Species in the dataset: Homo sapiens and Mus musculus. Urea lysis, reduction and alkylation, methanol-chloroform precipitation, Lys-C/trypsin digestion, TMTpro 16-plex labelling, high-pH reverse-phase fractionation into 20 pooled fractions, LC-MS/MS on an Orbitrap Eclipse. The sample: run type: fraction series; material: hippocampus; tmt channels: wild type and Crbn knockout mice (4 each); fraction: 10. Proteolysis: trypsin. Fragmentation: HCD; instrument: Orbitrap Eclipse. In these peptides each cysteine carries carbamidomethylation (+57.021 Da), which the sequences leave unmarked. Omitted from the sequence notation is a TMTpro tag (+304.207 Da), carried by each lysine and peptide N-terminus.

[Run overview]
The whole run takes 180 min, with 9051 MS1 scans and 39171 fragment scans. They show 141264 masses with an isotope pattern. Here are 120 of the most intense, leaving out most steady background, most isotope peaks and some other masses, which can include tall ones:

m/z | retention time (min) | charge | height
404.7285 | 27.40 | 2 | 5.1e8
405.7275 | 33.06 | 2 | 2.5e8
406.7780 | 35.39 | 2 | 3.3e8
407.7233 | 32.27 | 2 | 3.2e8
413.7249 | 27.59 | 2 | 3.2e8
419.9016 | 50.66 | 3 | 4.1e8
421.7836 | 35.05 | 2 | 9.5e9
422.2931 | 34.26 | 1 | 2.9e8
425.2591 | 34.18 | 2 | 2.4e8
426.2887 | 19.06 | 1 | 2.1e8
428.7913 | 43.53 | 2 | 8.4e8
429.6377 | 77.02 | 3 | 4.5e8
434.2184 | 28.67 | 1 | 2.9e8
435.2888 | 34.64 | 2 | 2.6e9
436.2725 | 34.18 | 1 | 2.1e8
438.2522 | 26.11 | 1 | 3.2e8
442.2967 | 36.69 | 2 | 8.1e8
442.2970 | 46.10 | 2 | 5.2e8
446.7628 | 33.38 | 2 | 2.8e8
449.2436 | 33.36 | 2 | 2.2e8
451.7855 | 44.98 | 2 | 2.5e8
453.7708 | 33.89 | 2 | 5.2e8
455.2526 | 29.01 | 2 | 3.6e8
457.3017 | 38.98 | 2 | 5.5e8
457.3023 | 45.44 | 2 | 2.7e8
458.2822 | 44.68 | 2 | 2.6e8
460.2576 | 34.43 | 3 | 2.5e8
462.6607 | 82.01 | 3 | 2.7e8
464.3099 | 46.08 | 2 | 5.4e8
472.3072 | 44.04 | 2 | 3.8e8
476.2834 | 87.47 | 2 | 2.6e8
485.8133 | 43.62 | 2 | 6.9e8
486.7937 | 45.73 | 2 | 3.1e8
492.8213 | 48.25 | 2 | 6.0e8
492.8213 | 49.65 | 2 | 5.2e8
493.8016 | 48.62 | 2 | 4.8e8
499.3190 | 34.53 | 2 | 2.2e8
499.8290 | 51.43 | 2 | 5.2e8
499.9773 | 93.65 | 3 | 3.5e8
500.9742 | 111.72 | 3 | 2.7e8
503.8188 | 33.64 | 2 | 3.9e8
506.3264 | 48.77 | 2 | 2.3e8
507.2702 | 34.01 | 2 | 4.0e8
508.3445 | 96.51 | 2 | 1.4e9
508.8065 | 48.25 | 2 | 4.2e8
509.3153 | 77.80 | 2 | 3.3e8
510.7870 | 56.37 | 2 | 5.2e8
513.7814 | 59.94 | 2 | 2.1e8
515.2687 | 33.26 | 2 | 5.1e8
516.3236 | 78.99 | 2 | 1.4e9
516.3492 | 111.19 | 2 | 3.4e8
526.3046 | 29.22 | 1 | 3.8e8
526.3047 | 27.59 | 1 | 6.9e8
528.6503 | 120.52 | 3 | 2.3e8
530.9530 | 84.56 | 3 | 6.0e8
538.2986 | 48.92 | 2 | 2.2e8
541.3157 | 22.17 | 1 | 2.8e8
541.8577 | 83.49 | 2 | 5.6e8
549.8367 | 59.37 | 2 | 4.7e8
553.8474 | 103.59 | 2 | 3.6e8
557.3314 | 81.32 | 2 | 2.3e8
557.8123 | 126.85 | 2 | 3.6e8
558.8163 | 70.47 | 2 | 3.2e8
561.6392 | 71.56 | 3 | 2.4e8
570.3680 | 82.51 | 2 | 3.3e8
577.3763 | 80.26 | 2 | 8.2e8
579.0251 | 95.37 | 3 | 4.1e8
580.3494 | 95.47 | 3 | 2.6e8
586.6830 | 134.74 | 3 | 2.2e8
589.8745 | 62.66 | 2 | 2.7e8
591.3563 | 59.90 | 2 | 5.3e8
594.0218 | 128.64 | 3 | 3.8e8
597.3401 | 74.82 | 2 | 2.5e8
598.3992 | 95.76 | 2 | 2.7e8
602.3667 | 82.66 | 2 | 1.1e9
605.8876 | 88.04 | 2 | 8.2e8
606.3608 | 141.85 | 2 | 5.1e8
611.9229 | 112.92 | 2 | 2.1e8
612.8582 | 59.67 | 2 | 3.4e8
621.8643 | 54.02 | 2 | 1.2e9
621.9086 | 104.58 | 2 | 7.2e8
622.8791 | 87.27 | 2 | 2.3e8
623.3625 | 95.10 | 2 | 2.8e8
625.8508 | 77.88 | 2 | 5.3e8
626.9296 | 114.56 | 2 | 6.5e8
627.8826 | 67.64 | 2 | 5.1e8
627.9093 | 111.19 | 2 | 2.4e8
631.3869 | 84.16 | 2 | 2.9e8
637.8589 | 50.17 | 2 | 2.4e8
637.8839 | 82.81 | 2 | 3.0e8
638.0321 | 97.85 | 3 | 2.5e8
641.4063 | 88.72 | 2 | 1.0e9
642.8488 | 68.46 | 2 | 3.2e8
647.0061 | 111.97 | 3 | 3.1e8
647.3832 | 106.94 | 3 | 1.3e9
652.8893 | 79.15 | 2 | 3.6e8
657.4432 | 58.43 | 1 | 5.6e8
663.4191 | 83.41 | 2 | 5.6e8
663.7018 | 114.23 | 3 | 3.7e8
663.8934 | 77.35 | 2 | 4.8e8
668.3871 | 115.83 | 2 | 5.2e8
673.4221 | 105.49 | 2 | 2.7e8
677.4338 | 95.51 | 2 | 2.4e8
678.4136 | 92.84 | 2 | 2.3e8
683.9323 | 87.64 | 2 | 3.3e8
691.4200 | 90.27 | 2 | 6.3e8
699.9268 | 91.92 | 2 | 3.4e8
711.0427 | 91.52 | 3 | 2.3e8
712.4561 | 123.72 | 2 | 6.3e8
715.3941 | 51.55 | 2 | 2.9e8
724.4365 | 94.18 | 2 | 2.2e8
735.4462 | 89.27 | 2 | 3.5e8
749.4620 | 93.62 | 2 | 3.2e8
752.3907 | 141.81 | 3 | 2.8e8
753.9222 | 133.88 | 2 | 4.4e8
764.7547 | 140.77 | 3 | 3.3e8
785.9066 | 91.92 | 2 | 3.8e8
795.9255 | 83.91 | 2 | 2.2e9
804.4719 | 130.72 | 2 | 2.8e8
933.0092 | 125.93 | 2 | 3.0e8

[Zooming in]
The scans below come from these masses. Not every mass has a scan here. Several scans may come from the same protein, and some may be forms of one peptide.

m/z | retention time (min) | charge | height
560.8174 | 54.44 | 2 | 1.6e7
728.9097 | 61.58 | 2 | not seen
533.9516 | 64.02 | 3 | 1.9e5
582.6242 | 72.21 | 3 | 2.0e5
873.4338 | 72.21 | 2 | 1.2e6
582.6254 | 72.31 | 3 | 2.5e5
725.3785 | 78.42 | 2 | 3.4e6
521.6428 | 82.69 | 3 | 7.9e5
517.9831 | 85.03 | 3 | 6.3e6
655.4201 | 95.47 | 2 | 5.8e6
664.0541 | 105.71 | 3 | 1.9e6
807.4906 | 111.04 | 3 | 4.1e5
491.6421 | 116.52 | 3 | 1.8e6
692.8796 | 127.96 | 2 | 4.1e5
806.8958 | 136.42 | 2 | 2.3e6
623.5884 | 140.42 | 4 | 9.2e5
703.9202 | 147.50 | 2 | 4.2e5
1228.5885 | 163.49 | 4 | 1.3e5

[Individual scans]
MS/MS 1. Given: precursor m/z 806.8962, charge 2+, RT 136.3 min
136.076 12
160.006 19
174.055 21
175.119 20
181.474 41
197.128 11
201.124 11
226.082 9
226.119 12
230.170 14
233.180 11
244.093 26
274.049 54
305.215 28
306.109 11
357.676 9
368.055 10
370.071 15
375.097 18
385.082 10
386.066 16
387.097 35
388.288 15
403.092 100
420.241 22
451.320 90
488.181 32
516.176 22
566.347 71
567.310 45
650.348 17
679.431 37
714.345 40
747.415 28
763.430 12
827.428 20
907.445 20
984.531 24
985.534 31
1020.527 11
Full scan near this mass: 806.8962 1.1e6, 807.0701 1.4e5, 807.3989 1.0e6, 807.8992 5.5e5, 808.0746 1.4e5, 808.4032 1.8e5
Suggested sequence: no confident match

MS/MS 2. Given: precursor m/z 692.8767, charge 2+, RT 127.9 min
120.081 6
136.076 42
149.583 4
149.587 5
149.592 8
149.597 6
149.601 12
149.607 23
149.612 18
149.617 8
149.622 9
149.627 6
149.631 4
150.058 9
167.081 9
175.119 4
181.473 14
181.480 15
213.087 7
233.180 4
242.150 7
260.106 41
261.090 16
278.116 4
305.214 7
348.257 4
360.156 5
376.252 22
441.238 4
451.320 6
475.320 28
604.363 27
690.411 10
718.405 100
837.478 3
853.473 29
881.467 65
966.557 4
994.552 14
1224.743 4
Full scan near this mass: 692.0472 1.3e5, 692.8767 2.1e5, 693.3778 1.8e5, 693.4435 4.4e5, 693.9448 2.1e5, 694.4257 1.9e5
Suggested sequence: AVENYLIQM [0.99]
Assignments:
120.081 6 ?
136.076 42 imm. Y
149.583 4 ?
149.587 5 ?
149.592 8 ?
149.597 6 ?
149.601 12 ?
149.607 23 ?
149.612 18 ?
149.617 8 ?
149.622 9 ?
149.627 6 ?
149.631 4 ?
150.058 9 y1
167.081 9 ?
175.119 4 ?
181.473 14 ?
181.480 15 ?
213.087 7 ?
233.180 4 ?
242.150 7 internal-IQ
260.106 41 y2-H2O
261.090 16 y2-NH3
278.116 4 y2
305.214 7 tag ion
348.257 4 a1
360.156 5 ?
376.252 22 b1
441.238 4 ?
451.320 6 ?
475.320 28 b2
604.363 27 b3
690.411 10 a4
718.405 100 b4
837.478 3 ?
853.473 29 a5
881.467 65 b5
966.557 4 a6
994.552 14 b6
1224.743 4 ?

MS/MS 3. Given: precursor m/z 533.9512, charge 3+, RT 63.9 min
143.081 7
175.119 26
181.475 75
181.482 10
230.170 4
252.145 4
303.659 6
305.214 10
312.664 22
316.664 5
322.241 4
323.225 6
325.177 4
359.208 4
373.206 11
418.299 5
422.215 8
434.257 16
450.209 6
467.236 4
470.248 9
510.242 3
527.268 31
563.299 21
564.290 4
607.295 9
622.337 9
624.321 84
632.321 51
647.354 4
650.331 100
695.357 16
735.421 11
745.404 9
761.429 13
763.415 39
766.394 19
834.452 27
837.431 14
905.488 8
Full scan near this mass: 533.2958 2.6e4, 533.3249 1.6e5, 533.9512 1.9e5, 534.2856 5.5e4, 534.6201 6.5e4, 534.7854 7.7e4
Suggested sequence: EESIAAAPGTGHR [0.99]
Assignments:
143.081 7 internal-AA
175.119 26 y1
181.475 75 ?
181.482 10 ?
230.170 4 ?
252.145 4 ?
303.659 6 y6-H2O 2+
305.214 10 tag ion
312.664 22 y6 2+
316.664 5 ?
322.241 4 ?
323.225 6 ?
325.177 4 ?
359.208 4 ?
373.206 11 ?
418.299 5 ?
422.215 8 ?
434.257 16 b1
450.209 6 internal-PGTGH
467.236 4 ?
470.248 9 y4
510.242 3 y5-NH3
527.268 31 y5
563.299 21 b2
564.290 4 ?
607.295 9 y6-NH3
622.337 9 a3
624.321 84 y6
632.321 51 b3-H2O
647.354 4 ?
650.331 100 b3
695.357 16 y7
735.421 11 a4
745.404 9 b4-H2O
761.429 13 ?
763.415 39 b4
766.394 19 y8
834.452 27 b5
837.431 14 y9
905.488 8 b6

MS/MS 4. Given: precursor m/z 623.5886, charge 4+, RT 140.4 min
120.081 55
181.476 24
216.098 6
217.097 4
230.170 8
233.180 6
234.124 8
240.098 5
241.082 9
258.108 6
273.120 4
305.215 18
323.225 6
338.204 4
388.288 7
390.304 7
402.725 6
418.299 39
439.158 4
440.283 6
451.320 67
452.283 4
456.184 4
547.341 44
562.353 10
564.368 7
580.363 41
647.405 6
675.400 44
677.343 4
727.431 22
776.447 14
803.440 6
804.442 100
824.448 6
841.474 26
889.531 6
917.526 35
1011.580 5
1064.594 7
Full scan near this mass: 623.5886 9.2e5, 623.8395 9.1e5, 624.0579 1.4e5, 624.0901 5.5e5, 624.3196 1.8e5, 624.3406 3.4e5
Suggested sequence: LEQELFSGGNTGINFEK [0.99]
Assignments:
120.081 55 imm. F
181.476 24 ?
216.098 6 internal-NT
217.097 4 ?
230.170 8 ?
233.180 6 ?
234.124 8 ?
240.098 5 internal-EQ-H2O
241.082 9 ?
258.108 6 internal-EQ
273.120 4 internal-GNT
305.215 18 tag ion
323.225 6 ?
338.204 4 ?
388.288 7 ?
390.304 7 a1
402.725 6 ?
418.299 39 b1
439.158 4 ?
440.283 6 ?
451.320 67 y1
452.283 4 ?
456.184 4 ?
547.341 44 b2
562.353 10 y2-H2O
564.368 7 ?
580.363 41 y2
647.405 6 a3
675.400 44 b3
677.343 4 ?
727.431 22 y3
776.447 14 a4
803.440 6 ?
804.442 100 b4
824.448 6 y4-NH3
841.474 26 y4
889.531 6 a5
917.526 35 b5
1011.580 5 y6
1064.594 7 b6

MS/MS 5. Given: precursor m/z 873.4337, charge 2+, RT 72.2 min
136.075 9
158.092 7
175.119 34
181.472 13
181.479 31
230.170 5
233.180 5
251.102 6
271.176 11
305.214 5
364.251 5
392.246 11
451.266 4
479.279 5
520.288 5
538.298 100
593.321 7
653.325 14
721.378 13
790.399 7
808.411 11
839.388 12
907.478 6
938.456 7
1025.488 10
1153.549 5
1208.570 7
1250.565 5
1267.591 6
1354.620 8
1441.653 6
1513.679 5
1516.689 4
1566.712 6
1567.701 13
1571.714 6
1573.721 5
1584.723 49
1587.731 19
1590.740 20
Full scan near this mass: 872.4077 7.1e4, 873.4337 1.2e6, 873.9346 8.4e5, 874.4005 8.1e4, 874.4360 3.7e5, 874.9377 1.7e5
Suggested sequence: SSNQSVGEDSYLR [0.99]
Assignments:
136.075 9 imm. Y
158.092 7 y1-NH3
175.119 34 y1
181.472 13 ?
181.479 31 ?
230.170 5 ?
233.180 5 ?
251.102 6 internal-SY
271.176 11 y2-NH3
305.214 5 tag ion
364.251 5 a1
392.246 11 b1
451.266 4 y3
479.279 5 b2
520.288 5 y4-H2O
538.298 100 y4
593.321 7 b3
653.325 14 y5
721.378 13 b4
790.399 7 b5-H2O
808.411 11 b5
839.388 12 y7
907.478 6 b6
938.456 7 y8
1025.488 10 y9
1153.549 5 y10
1208.570 7 b9
1250.565 5 y11-NH3
1267.591 6 y11
1354.620 8 y12
1441.653 6 ?
1513.679 5 ?
1516.689 4 ?
1566.712 6 ?
1567.701 13 ?
1571.714 6 ?
1573.721 5 ?
1584.723 49 ?
1587.731 19 ?
1590.740 20 ?

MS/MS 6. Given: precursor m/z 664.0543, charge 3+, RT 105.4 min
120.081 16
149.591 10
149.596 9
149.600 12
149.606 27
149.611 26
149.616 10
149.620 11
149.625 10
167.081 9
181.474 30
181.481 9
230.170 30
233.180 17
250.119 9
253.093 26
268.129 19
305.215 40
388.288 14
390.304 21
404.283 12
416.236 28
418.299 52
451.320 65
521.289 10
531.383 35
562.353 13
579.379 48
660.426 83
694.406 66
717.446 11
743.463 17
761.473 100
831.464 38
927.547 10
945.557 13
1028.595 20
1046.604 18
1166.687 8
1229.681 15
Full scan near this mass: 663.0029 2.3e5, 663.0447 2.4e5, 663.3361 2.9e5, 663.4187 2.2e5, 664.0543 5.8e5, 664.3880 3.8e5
Suggested sequence: LLETPSTLHDQK [0.99]
Assignments:
120.081 16 ?
149.591 10 ?
149.596 9 ?
149.600 12 ?
149.606 27 ?
149.611 26 ?
149.616 10 ?
149.620 11 ?
149.625 10 ?
167.081 9 ?
181.474 30 ?
181.481 9 ?
230.170 30 ?
233.180 17 ?
250.119 9 ?
253.093 26 internal-HD
268.129 19 ?
305.215 40 tag ion
388.288 14 ?
390.304 21 a1
404.283 12 ?
416.236 28 y4 2+
418.299 52 b1
451.320 65 y1
521.289 10 ?
531.383 35 b2
562.353 13 y2-NH3
579.379 48 y2
660.426 83 b3
694.406 66 y3
717.446 11 ?
743.463 17 b4-H2O
761.473 100 b4
831.464 38 y4
927.547 10 b6-H2O
945.557 13 b6
1028.595 20 b7-H2O
1046.604 18 b7
1166.687 8 ?
1229.681 15 y8

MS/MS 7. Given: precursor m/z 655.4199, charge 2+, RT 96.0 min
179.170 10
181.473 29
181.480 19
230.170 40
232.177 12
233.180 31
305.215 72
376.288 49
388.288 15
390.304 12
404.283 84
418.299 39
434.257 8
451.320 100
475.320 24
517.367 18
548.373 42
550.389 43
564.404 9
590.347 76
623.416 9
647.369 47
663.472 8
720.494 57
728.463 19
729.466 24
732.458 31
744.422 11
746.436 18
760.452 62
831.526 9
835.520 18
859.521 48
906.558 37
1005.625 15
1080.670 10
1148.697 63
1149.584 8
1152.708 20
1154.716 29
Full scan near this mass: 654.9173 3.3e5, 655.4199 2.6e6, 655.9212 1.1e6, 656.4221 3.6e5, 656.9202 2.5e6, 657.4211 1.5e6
Suggested sequence: VADGLVK [0.99]
Assignments:
179.170 10 ?
181.473 29 ?
181.480 19 ?
230.170 40 ?
232.177 12 ?
233.180 31 ?
305.215 72 tag ion
376.288 49 a1
388.288 15 ?
390.304 12 ?
404.283 84 b1
418.299 39 ?
434.257 8 ?
451.320 100 y1
475.320 24 b2
517.367 18 ?
548.373 42 ?
550.389 43 y2
564.404 9 ?
590.347 76 b3
623.416 9 ?
647.369 47 b4
663.472 8 y3
720.494 57 y4
728.463 19 ?
729.466 24 ?
732.458 31 a5
744.422 11 ?
746.436 18 ?
760.452 62 b5
831.526 9 a6
835.520 18 y5
859.521 48 b6
906.558 37 y6
1005.625 15 ?
1080.670 10 ?
1148.697 63 ?
1149.584 8 ?
1152.708 20 ?
1154.716 29 ?

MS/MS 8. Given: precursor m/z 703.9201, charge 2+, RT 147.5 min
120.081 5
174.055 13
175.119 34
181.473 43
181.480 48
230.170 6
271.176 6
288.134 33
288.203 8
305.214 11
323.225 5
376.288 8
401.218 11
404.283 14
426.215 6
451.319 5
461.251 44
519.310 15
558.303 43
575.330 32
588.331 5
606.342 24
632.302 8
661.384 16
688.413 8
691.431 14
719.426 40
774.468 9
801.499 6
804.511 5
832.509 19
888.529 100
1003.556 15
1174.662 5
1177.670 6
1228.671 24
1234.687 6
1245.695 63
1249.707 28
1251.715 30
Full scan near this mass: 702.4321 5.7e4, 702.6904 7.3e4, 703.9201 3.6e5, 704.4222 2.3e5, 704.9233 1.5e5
Suggested sequence: VDSTWLLLR [0.80] or something else [0.20]
Assignments:
120.081 5 ?
174.055 13 ?
175.119 34 y1
181.473 43 ?
181.480 48 ?
230.170 6 ?
271.176 6 y2-NH3
288.134 33 ?
288.203 8 y2
305.214 11 tag ion
323.225 5 ?
376.288 8 a1
401.218 11 internal-TWL
404.283 14 b1
426.215 6 ?
451.319 5 ?
461.251 44 ?
519.310 15 b2
558.303 43 ?
575.330 32 ?
588.331 5 b3-H2O
606.342 24 b3
632.302 8 ?
661.384 16 ?
688.413 8 ?
691.431 14 ?
719.426 40 ?
774.468 9 ?
801.499 6 y6
804.511 5 ?
832.509 19 ?
888.529 100 y7
1003.556 15 y8
1174.662 5 ?
1177.670 6 ?
1228.671 24 ?
1234.687 6 ?
1245.695 63 ?
1249.707 28 ?
1251.715 30 ?

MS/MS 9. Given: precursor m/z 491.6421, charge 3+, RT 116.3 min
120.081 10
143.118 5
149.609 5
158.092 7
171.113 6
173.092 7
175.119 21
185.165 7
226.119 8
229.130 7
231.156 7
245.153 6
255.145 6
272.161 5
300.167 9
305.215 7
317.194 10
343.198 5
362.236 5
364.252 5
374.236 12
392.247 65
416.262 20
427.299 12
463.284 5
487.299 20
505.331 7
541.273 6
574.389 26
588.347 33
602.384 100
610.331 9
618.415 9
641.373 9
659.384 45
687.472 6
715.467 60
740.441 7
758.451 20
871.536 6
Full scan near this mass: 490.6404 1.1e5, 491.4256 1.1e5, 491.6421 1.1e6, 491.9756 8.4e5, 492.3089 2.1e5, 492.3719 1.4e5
Suggested sequence: SPILVATAVAAR [0.99]
Assignments:
120.081 10 ?
143.118 5 internal-VA-CO
149.609 5 ?
158.092 7 y1-NH3
171.113 6 internal-VA
173.092 7 internal-AT
175.119 21 y1
185.165 7 ?
226.119 8 ?
229.130 7 y2-NH3
231.156 7 ?
245.153 6 ?
255.145 6 ?
272.161 5 internal-VAT
300.167 9 y3-NH3
305.215 7 tag ion
317.194 10 y3
343.198 5 internal-VATA
362.236 5 ?
364.252 5 a1
374.236 12 ?
392.247 65 b1
416.262 20 y4
427.299 12 ?
463.284 5 ?
487.299 20 y5
505.331 7 ?
541.273 6 ?
574.389 26 a3
588.347 33 y6
602.384 100 b3
610.331 9 ?
618.415 9 ?
641.373 9 y7-H2O
659.384 45 y7
687.472 6 a4
715.467 60 b4
740.441 7 y8-H2O
758.451 20 y8
871.536 6 y9

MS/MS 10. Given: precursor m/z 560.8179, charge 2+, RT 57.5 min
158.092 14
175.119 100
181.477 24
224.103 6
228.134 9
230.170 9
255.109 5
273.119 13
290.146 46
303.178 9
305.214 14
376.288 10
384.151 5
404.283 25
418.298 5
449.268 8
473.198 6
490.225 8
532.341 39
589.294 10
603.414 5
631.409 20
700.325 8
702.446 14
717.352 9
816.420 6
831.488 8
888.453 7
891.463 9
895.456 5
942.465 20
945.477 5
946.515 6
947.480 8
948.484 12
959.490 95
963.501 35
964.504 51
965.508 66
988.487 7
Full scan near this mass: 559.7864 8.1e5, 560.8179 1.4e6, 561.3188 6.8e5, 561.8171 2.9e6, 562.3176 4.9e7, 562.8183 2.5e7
Suggested sequence: VQVAEDR [0.99]
Assignments:
158.092 14 y1-NH3
175.119 100 y1
181.477 24 ?
224.103 6 ?
228.134 9 internal-QV
230.170 9 ?
255.109 5 ?
273.119 13 y2-NH3
290.146 46 y2
303.178 9 ?
305.214 14 tag ion
376.288 10 a1
384.151 5 ?
404.283 25 b1
418.298 5 ?
449.268 8 ?
473.198 6 y4-NH3
490.225 8 y4
532.341 39 b2
589.294 10 y5
603.414 5 a3
631.409 20 b3
700.325 8 y6-NH3
702.446 14 b4
717.352 9 y6
816.420 6 ?
831.488 8 b5
888.453 7 ?
891.463 9 ?
895.456 5 ?
942.465 20 ?
945.477 5 ?
946.515 6 b6
947.480 8 ?
948.484 12 ?
959.490 95 ?
963.501 35 ?
964.504 51 ?
965.508 66 ?
988.487 7 ?

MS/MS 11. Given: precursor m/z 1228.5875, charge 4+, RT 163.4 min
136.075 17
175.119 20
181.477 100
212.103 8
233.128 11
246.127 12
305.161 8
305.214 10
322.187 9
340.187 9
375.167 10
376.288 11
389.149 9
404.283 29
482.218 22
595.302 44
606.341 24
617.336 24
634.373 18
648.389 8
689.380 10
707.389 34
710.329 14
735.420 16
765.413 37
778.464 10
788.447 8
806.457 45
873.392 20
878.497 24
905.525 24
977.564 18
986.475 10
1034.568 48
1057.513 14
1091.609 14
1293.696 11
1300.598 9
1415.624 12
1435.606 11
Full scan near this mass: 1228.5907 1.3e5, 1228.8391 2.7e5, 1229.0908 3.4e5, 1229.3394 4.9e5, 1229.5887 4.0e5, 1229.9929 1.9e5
Suggested sequence: VSDTVVEPYNATLSIHQLVENTDETYCIDNEALYDICFR [0.90]
Assignments:
136.075 17 imm. Y
175.119 20 y1
181.477 100 ?
212.103 8 ?
233.128 11 ?
246.127 12 ?
305.161 8 y2-NH3
305.214 10 tag ion
322.187 9 y2
340.187 9 ?
375.167 10 internal-PYN
376.288 11 a1
389.149 9 internal-CID
404.283 29 b1
482.218 22 y3
595.302 44 y4
606.341 24 b3
617.336 24 ?
634.373 18 ?
648.389 8 ?
689.380 10 b4-H2O
707.389 34 b4
710.329 14 y5
735.420 16 ?
765.413 37 ?
778.464 10 a5
788.447 8 b5-H2O
806.457 45 b5
873.392 20 y6
878.497 24 ?
905.525 24 b6
977.564 18 ?
986.475 10 y7
1034.568 48 b7
1057.513 14 y8
1091.609 14 ?
1293.696 11 ?
1300.598 9 y10
1415.624 12 y11
1435.606 11 ?

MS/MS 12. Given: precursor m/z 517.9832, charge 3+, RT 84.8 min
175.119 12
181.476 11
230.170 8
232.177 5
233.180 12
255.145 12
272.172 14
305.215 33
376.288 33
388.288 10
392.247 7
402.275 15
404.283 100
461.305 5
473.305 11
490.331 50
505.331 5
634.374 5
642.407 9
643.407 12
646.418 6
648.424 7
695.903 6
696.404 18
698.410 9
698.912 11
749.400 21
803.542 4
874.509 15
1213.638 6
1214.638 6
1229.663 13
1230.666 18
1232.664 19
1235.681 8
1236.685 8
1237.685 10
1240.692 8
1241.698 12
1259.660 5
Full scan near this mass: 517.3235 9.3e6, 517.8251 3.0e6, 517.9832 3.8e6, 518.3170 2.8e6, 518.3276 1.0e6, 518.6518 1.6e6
Suggested sequence: SLEDVKPR [0.99]
Assignments:
175.119 12 y1
181.476 11 ?
230.170 8 ?
232.177 5 ?
233.180 12 ?
255.145 12 y2-NH3
272.172 14 y2
305.215 33 tag ion
376.288 33 ?
388.288 10 ?
392.247 7 b1
402.275 15 y4 2+
404.283 100 ?
461.305 5 ?
473.305 11 ?
490.331 50 ?
505.331 5 b2
634.374 5 b3
642.407 9 ?
643.407 12 ?
646.418 6 ?
648.424 7 ?
695.903 6 ?
696.404 18 ?
698.410 9 ?
698.912 11 ?
749.400 21 b4
803.542 4 y4
874.509 15 ?
1213.638 6 ?
1214.638 6 ?
1229.663 13 ?
1230.666 18 ?
1232.664 19 ?
1235.681 8 ?
1236.685 8 ?
1237.685 10 ?
1240.692 8 ?
1241.698 12 ?
1259.660 5 ?

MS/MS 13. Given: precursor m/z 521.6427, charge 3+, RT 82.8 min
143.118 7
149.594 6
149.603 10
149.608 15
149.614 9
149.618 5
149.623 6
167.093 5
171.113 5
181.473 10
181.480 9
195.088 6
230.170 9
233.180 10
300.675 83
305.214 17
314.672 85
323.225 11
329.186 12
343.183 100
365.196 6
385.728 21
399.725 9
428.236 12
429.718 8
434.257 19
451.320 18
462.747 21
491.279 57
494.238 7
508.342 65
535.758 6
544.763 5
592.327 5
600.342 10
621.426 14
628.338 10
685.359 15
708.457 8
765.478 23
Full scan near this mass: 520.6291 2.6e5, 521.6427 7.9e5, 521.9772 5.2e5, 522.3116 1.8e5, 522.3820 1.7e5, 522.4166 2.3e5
Suggested sequence: EGHGLGSLGK [0.99]
Assignments:
143.118 7 internal-GL-CO
149.594 6 ?
149.603 10 ?
149.608 15 ?
149.614 9 ?
149.618 5 ?
149.623 6 ?
167.093 5 internal-GH-CO
171.113 5 internal-GL
181.473 10 ?
181.480 9 ?
195.088 6 internal-GH
230.170 9 ?
233.180 10 ?
300.675 83 ?
305.214 17 tag ion
314.672 85 b3 2+
323.225 11 ?
329.186 12 ?
343.183 100 b4 2+
365.196 6 internal-GHGL
385.728 21 ?
399.725 9 b5 2+
428.236 12 b6 2+
429.718 8 ?
434.257 19 b1
451.320 18 y1
462.747 21 b7-H2O 2+
491.279 57 b2
494.238 7 ?
508.342 65 y2
535.758 6 ?
544.763 5 ?
592.327 5 ?
600.342 10 a3
621.426 14 y3
628.338 10 b3
685.359 15 b4
708.457 8 y4
765.478 23 y5

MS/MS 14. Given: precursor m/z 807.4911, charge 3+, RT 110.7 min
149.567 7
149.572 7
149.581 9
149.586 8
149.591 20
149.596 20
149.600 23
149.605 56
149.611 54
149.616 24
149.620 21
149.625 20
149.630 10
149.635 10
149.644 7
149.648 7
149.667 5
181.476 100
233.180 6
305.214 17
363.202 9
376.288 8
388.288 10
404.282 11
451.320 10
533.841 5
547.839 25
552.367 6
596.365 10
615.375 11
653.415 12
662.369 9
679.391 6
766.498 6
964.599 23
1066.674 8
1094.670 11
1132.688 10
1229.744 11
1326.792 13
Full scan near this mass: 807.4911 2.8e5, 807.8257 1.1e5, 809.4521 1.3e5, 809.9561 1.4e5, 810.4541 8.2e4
Suggested sequence: VEEKPPPAPTITTK [0.99]
Assignments:
149.567 7 ?
149.572 7 ?
149.581 9 ?
149.586 8 ?
149.591 20 ?
149.596 20 ?
149.600 23 ?
149.605 56 ?
149.611 54 ?
149.616 24 ?
149.620 21 ?
149.625 20 ?
149.630 10 ?
149.635 10 ?
149.644 7 ?
149.648 7 ?
149.667 5 ?
181.476 100 ?
233.180 6 ?
305.214 17 tag ion
363.202 9 internal-PPPA
376.288 8 a1
388.288 10 ?
404.282 11 b1
451.320 10 y1
533.841 5 ?
547.839 25 b4 2+
552.367 6 y2
596.365 10 b5 2+
615.375 11 y9 2+
653.415 12 y3
662.369 9 b3
679.391 6 ?
766.498 6 y4
964.599 23 y6
1066.674 8 a4
1094.670 11 b4
1132.688 10 y8
1229.744 11 y9
1326.792 13 y10

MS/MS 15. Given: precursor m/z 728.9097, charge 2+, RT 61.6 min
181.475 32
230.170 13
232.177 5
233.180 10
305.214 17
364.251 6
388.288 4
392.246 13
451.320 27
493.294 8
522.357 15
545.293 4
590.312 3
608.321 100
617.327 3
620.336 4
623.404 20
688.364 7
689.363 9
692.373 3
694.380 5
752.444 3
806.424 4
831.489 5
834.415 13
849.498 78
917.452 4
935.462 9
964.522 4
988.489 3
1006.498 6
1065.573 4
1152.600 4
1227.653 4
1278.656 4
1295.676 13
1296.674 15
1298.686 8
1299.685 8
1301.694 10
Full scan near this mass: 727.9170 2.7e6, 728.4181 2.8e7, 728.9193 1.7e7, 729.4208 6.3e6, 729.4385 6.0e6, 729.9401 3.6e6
Suggested sequence: STDPETAK [0.99]
Assignments:
181.475 32 ?
230.170 13 ?
232.177 5 ?
233.180 10 ?
305.214 17 tag ion
364.251 6 a1
388.288 4 ?
392.246 13 b1
451.320 27 y1
493.294 8 b2
522.357 15 y2
545.293 4 ?
590.312 3 b3-H2O
608.321 100 b3
617.327 3 ?
620.336 4 ?
623.404 20 y3
688.364 7 ?
689.363 9 ?
692.373 3 ?
694.380 5 ?
752.444 3 y4
806.424 4 a5
831.489 5 y5-H2O
834.415 13 b5
849.498 78 y5
917.452 4 b6-H2O
935.462 9 b6
964.522 4 y6
988.489 3 b7-H2O
1006.498 6 b7
1065.573 4 y7
1152.600 4 ?
1227.653 4 ?
1278.656 4 ?
1295.676 13 ?
1296.674 15 ?
1298.686 8 ?
1299.685 8 ?
1301.694 10 ?

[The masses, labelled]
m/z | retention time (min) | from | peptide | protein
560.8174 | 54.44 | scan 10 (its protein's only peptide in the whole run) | VQVAEDR | Trhde (rests on one peptide)
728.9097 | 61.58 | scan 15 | STDPETAK | Prrc2c
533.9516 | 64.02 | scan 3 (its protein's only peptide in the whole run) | EESIAAAPGTGHR | Kiz (rests on one peptide)
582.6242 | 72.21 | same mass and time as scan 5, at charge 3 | SSNQSVGEDSYLR | Sugp2
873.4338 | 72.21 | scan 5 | SSNQSVGEDSYLR | Sugp2
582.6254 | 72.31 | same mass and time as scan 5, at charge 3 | SSNQSVGEDSYLR | Sugp2
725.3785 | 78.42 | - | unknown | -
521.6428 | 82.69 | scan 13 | EGHGLGSLGK | Sugp2
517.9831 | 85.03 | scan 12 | SLEDVKPR | Prrc2c
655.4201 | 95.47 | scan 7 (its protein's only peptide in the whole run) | VADGLVK | Dctn3 (rests on one peptide)
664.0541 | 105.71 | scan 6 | LLETPSTLHDQK | Exoc2
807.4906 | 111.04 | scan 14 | VEEKPPPAPTITTK | Prrc2c
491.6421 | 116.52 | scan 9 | SPILVATAVAAR | Ddx3x (or a close relative)
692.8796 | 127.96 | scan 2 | AVENYLIQM | Pdcd5
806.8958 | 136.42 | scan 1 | unknown | -
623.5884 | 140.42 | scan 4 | LEQELFSGGNTGINFEK | Ddx3x (or a close relative)
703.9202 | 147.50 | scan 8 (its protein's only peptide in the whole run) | VDSTWLLLR (uncertain) | Slc25a39, if the peptide is right (rests on one peptide)
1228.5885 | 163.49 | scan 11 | VSDTVVEPYNATLSIHQLVENTDETYCIDNEALYDICFR | Tubb3

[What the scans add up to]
- Scans 4 and 9: 2 peptides of ATP-dependent RNA helicase DDX3X (Ddx3x, Q62167). These scans cover residues 146-162 and 492-503 of its 662 residues. Each could also come from a close relative.
- Scans 5 and 13: 2 peptides of SURP and G-patch domain-containing protein 2 (Sugp2, Q8CH09). These scans cover residues 89-101 and 1011-1020 of its 1067 residues.
- Scans 12, 14 and 15: 3 peptides of Protein PRRC2C (Prrc2c, Q3TLH4). These scans cover residues 853-860, 2101-2108 and 2814-2827 of its 2846 residues.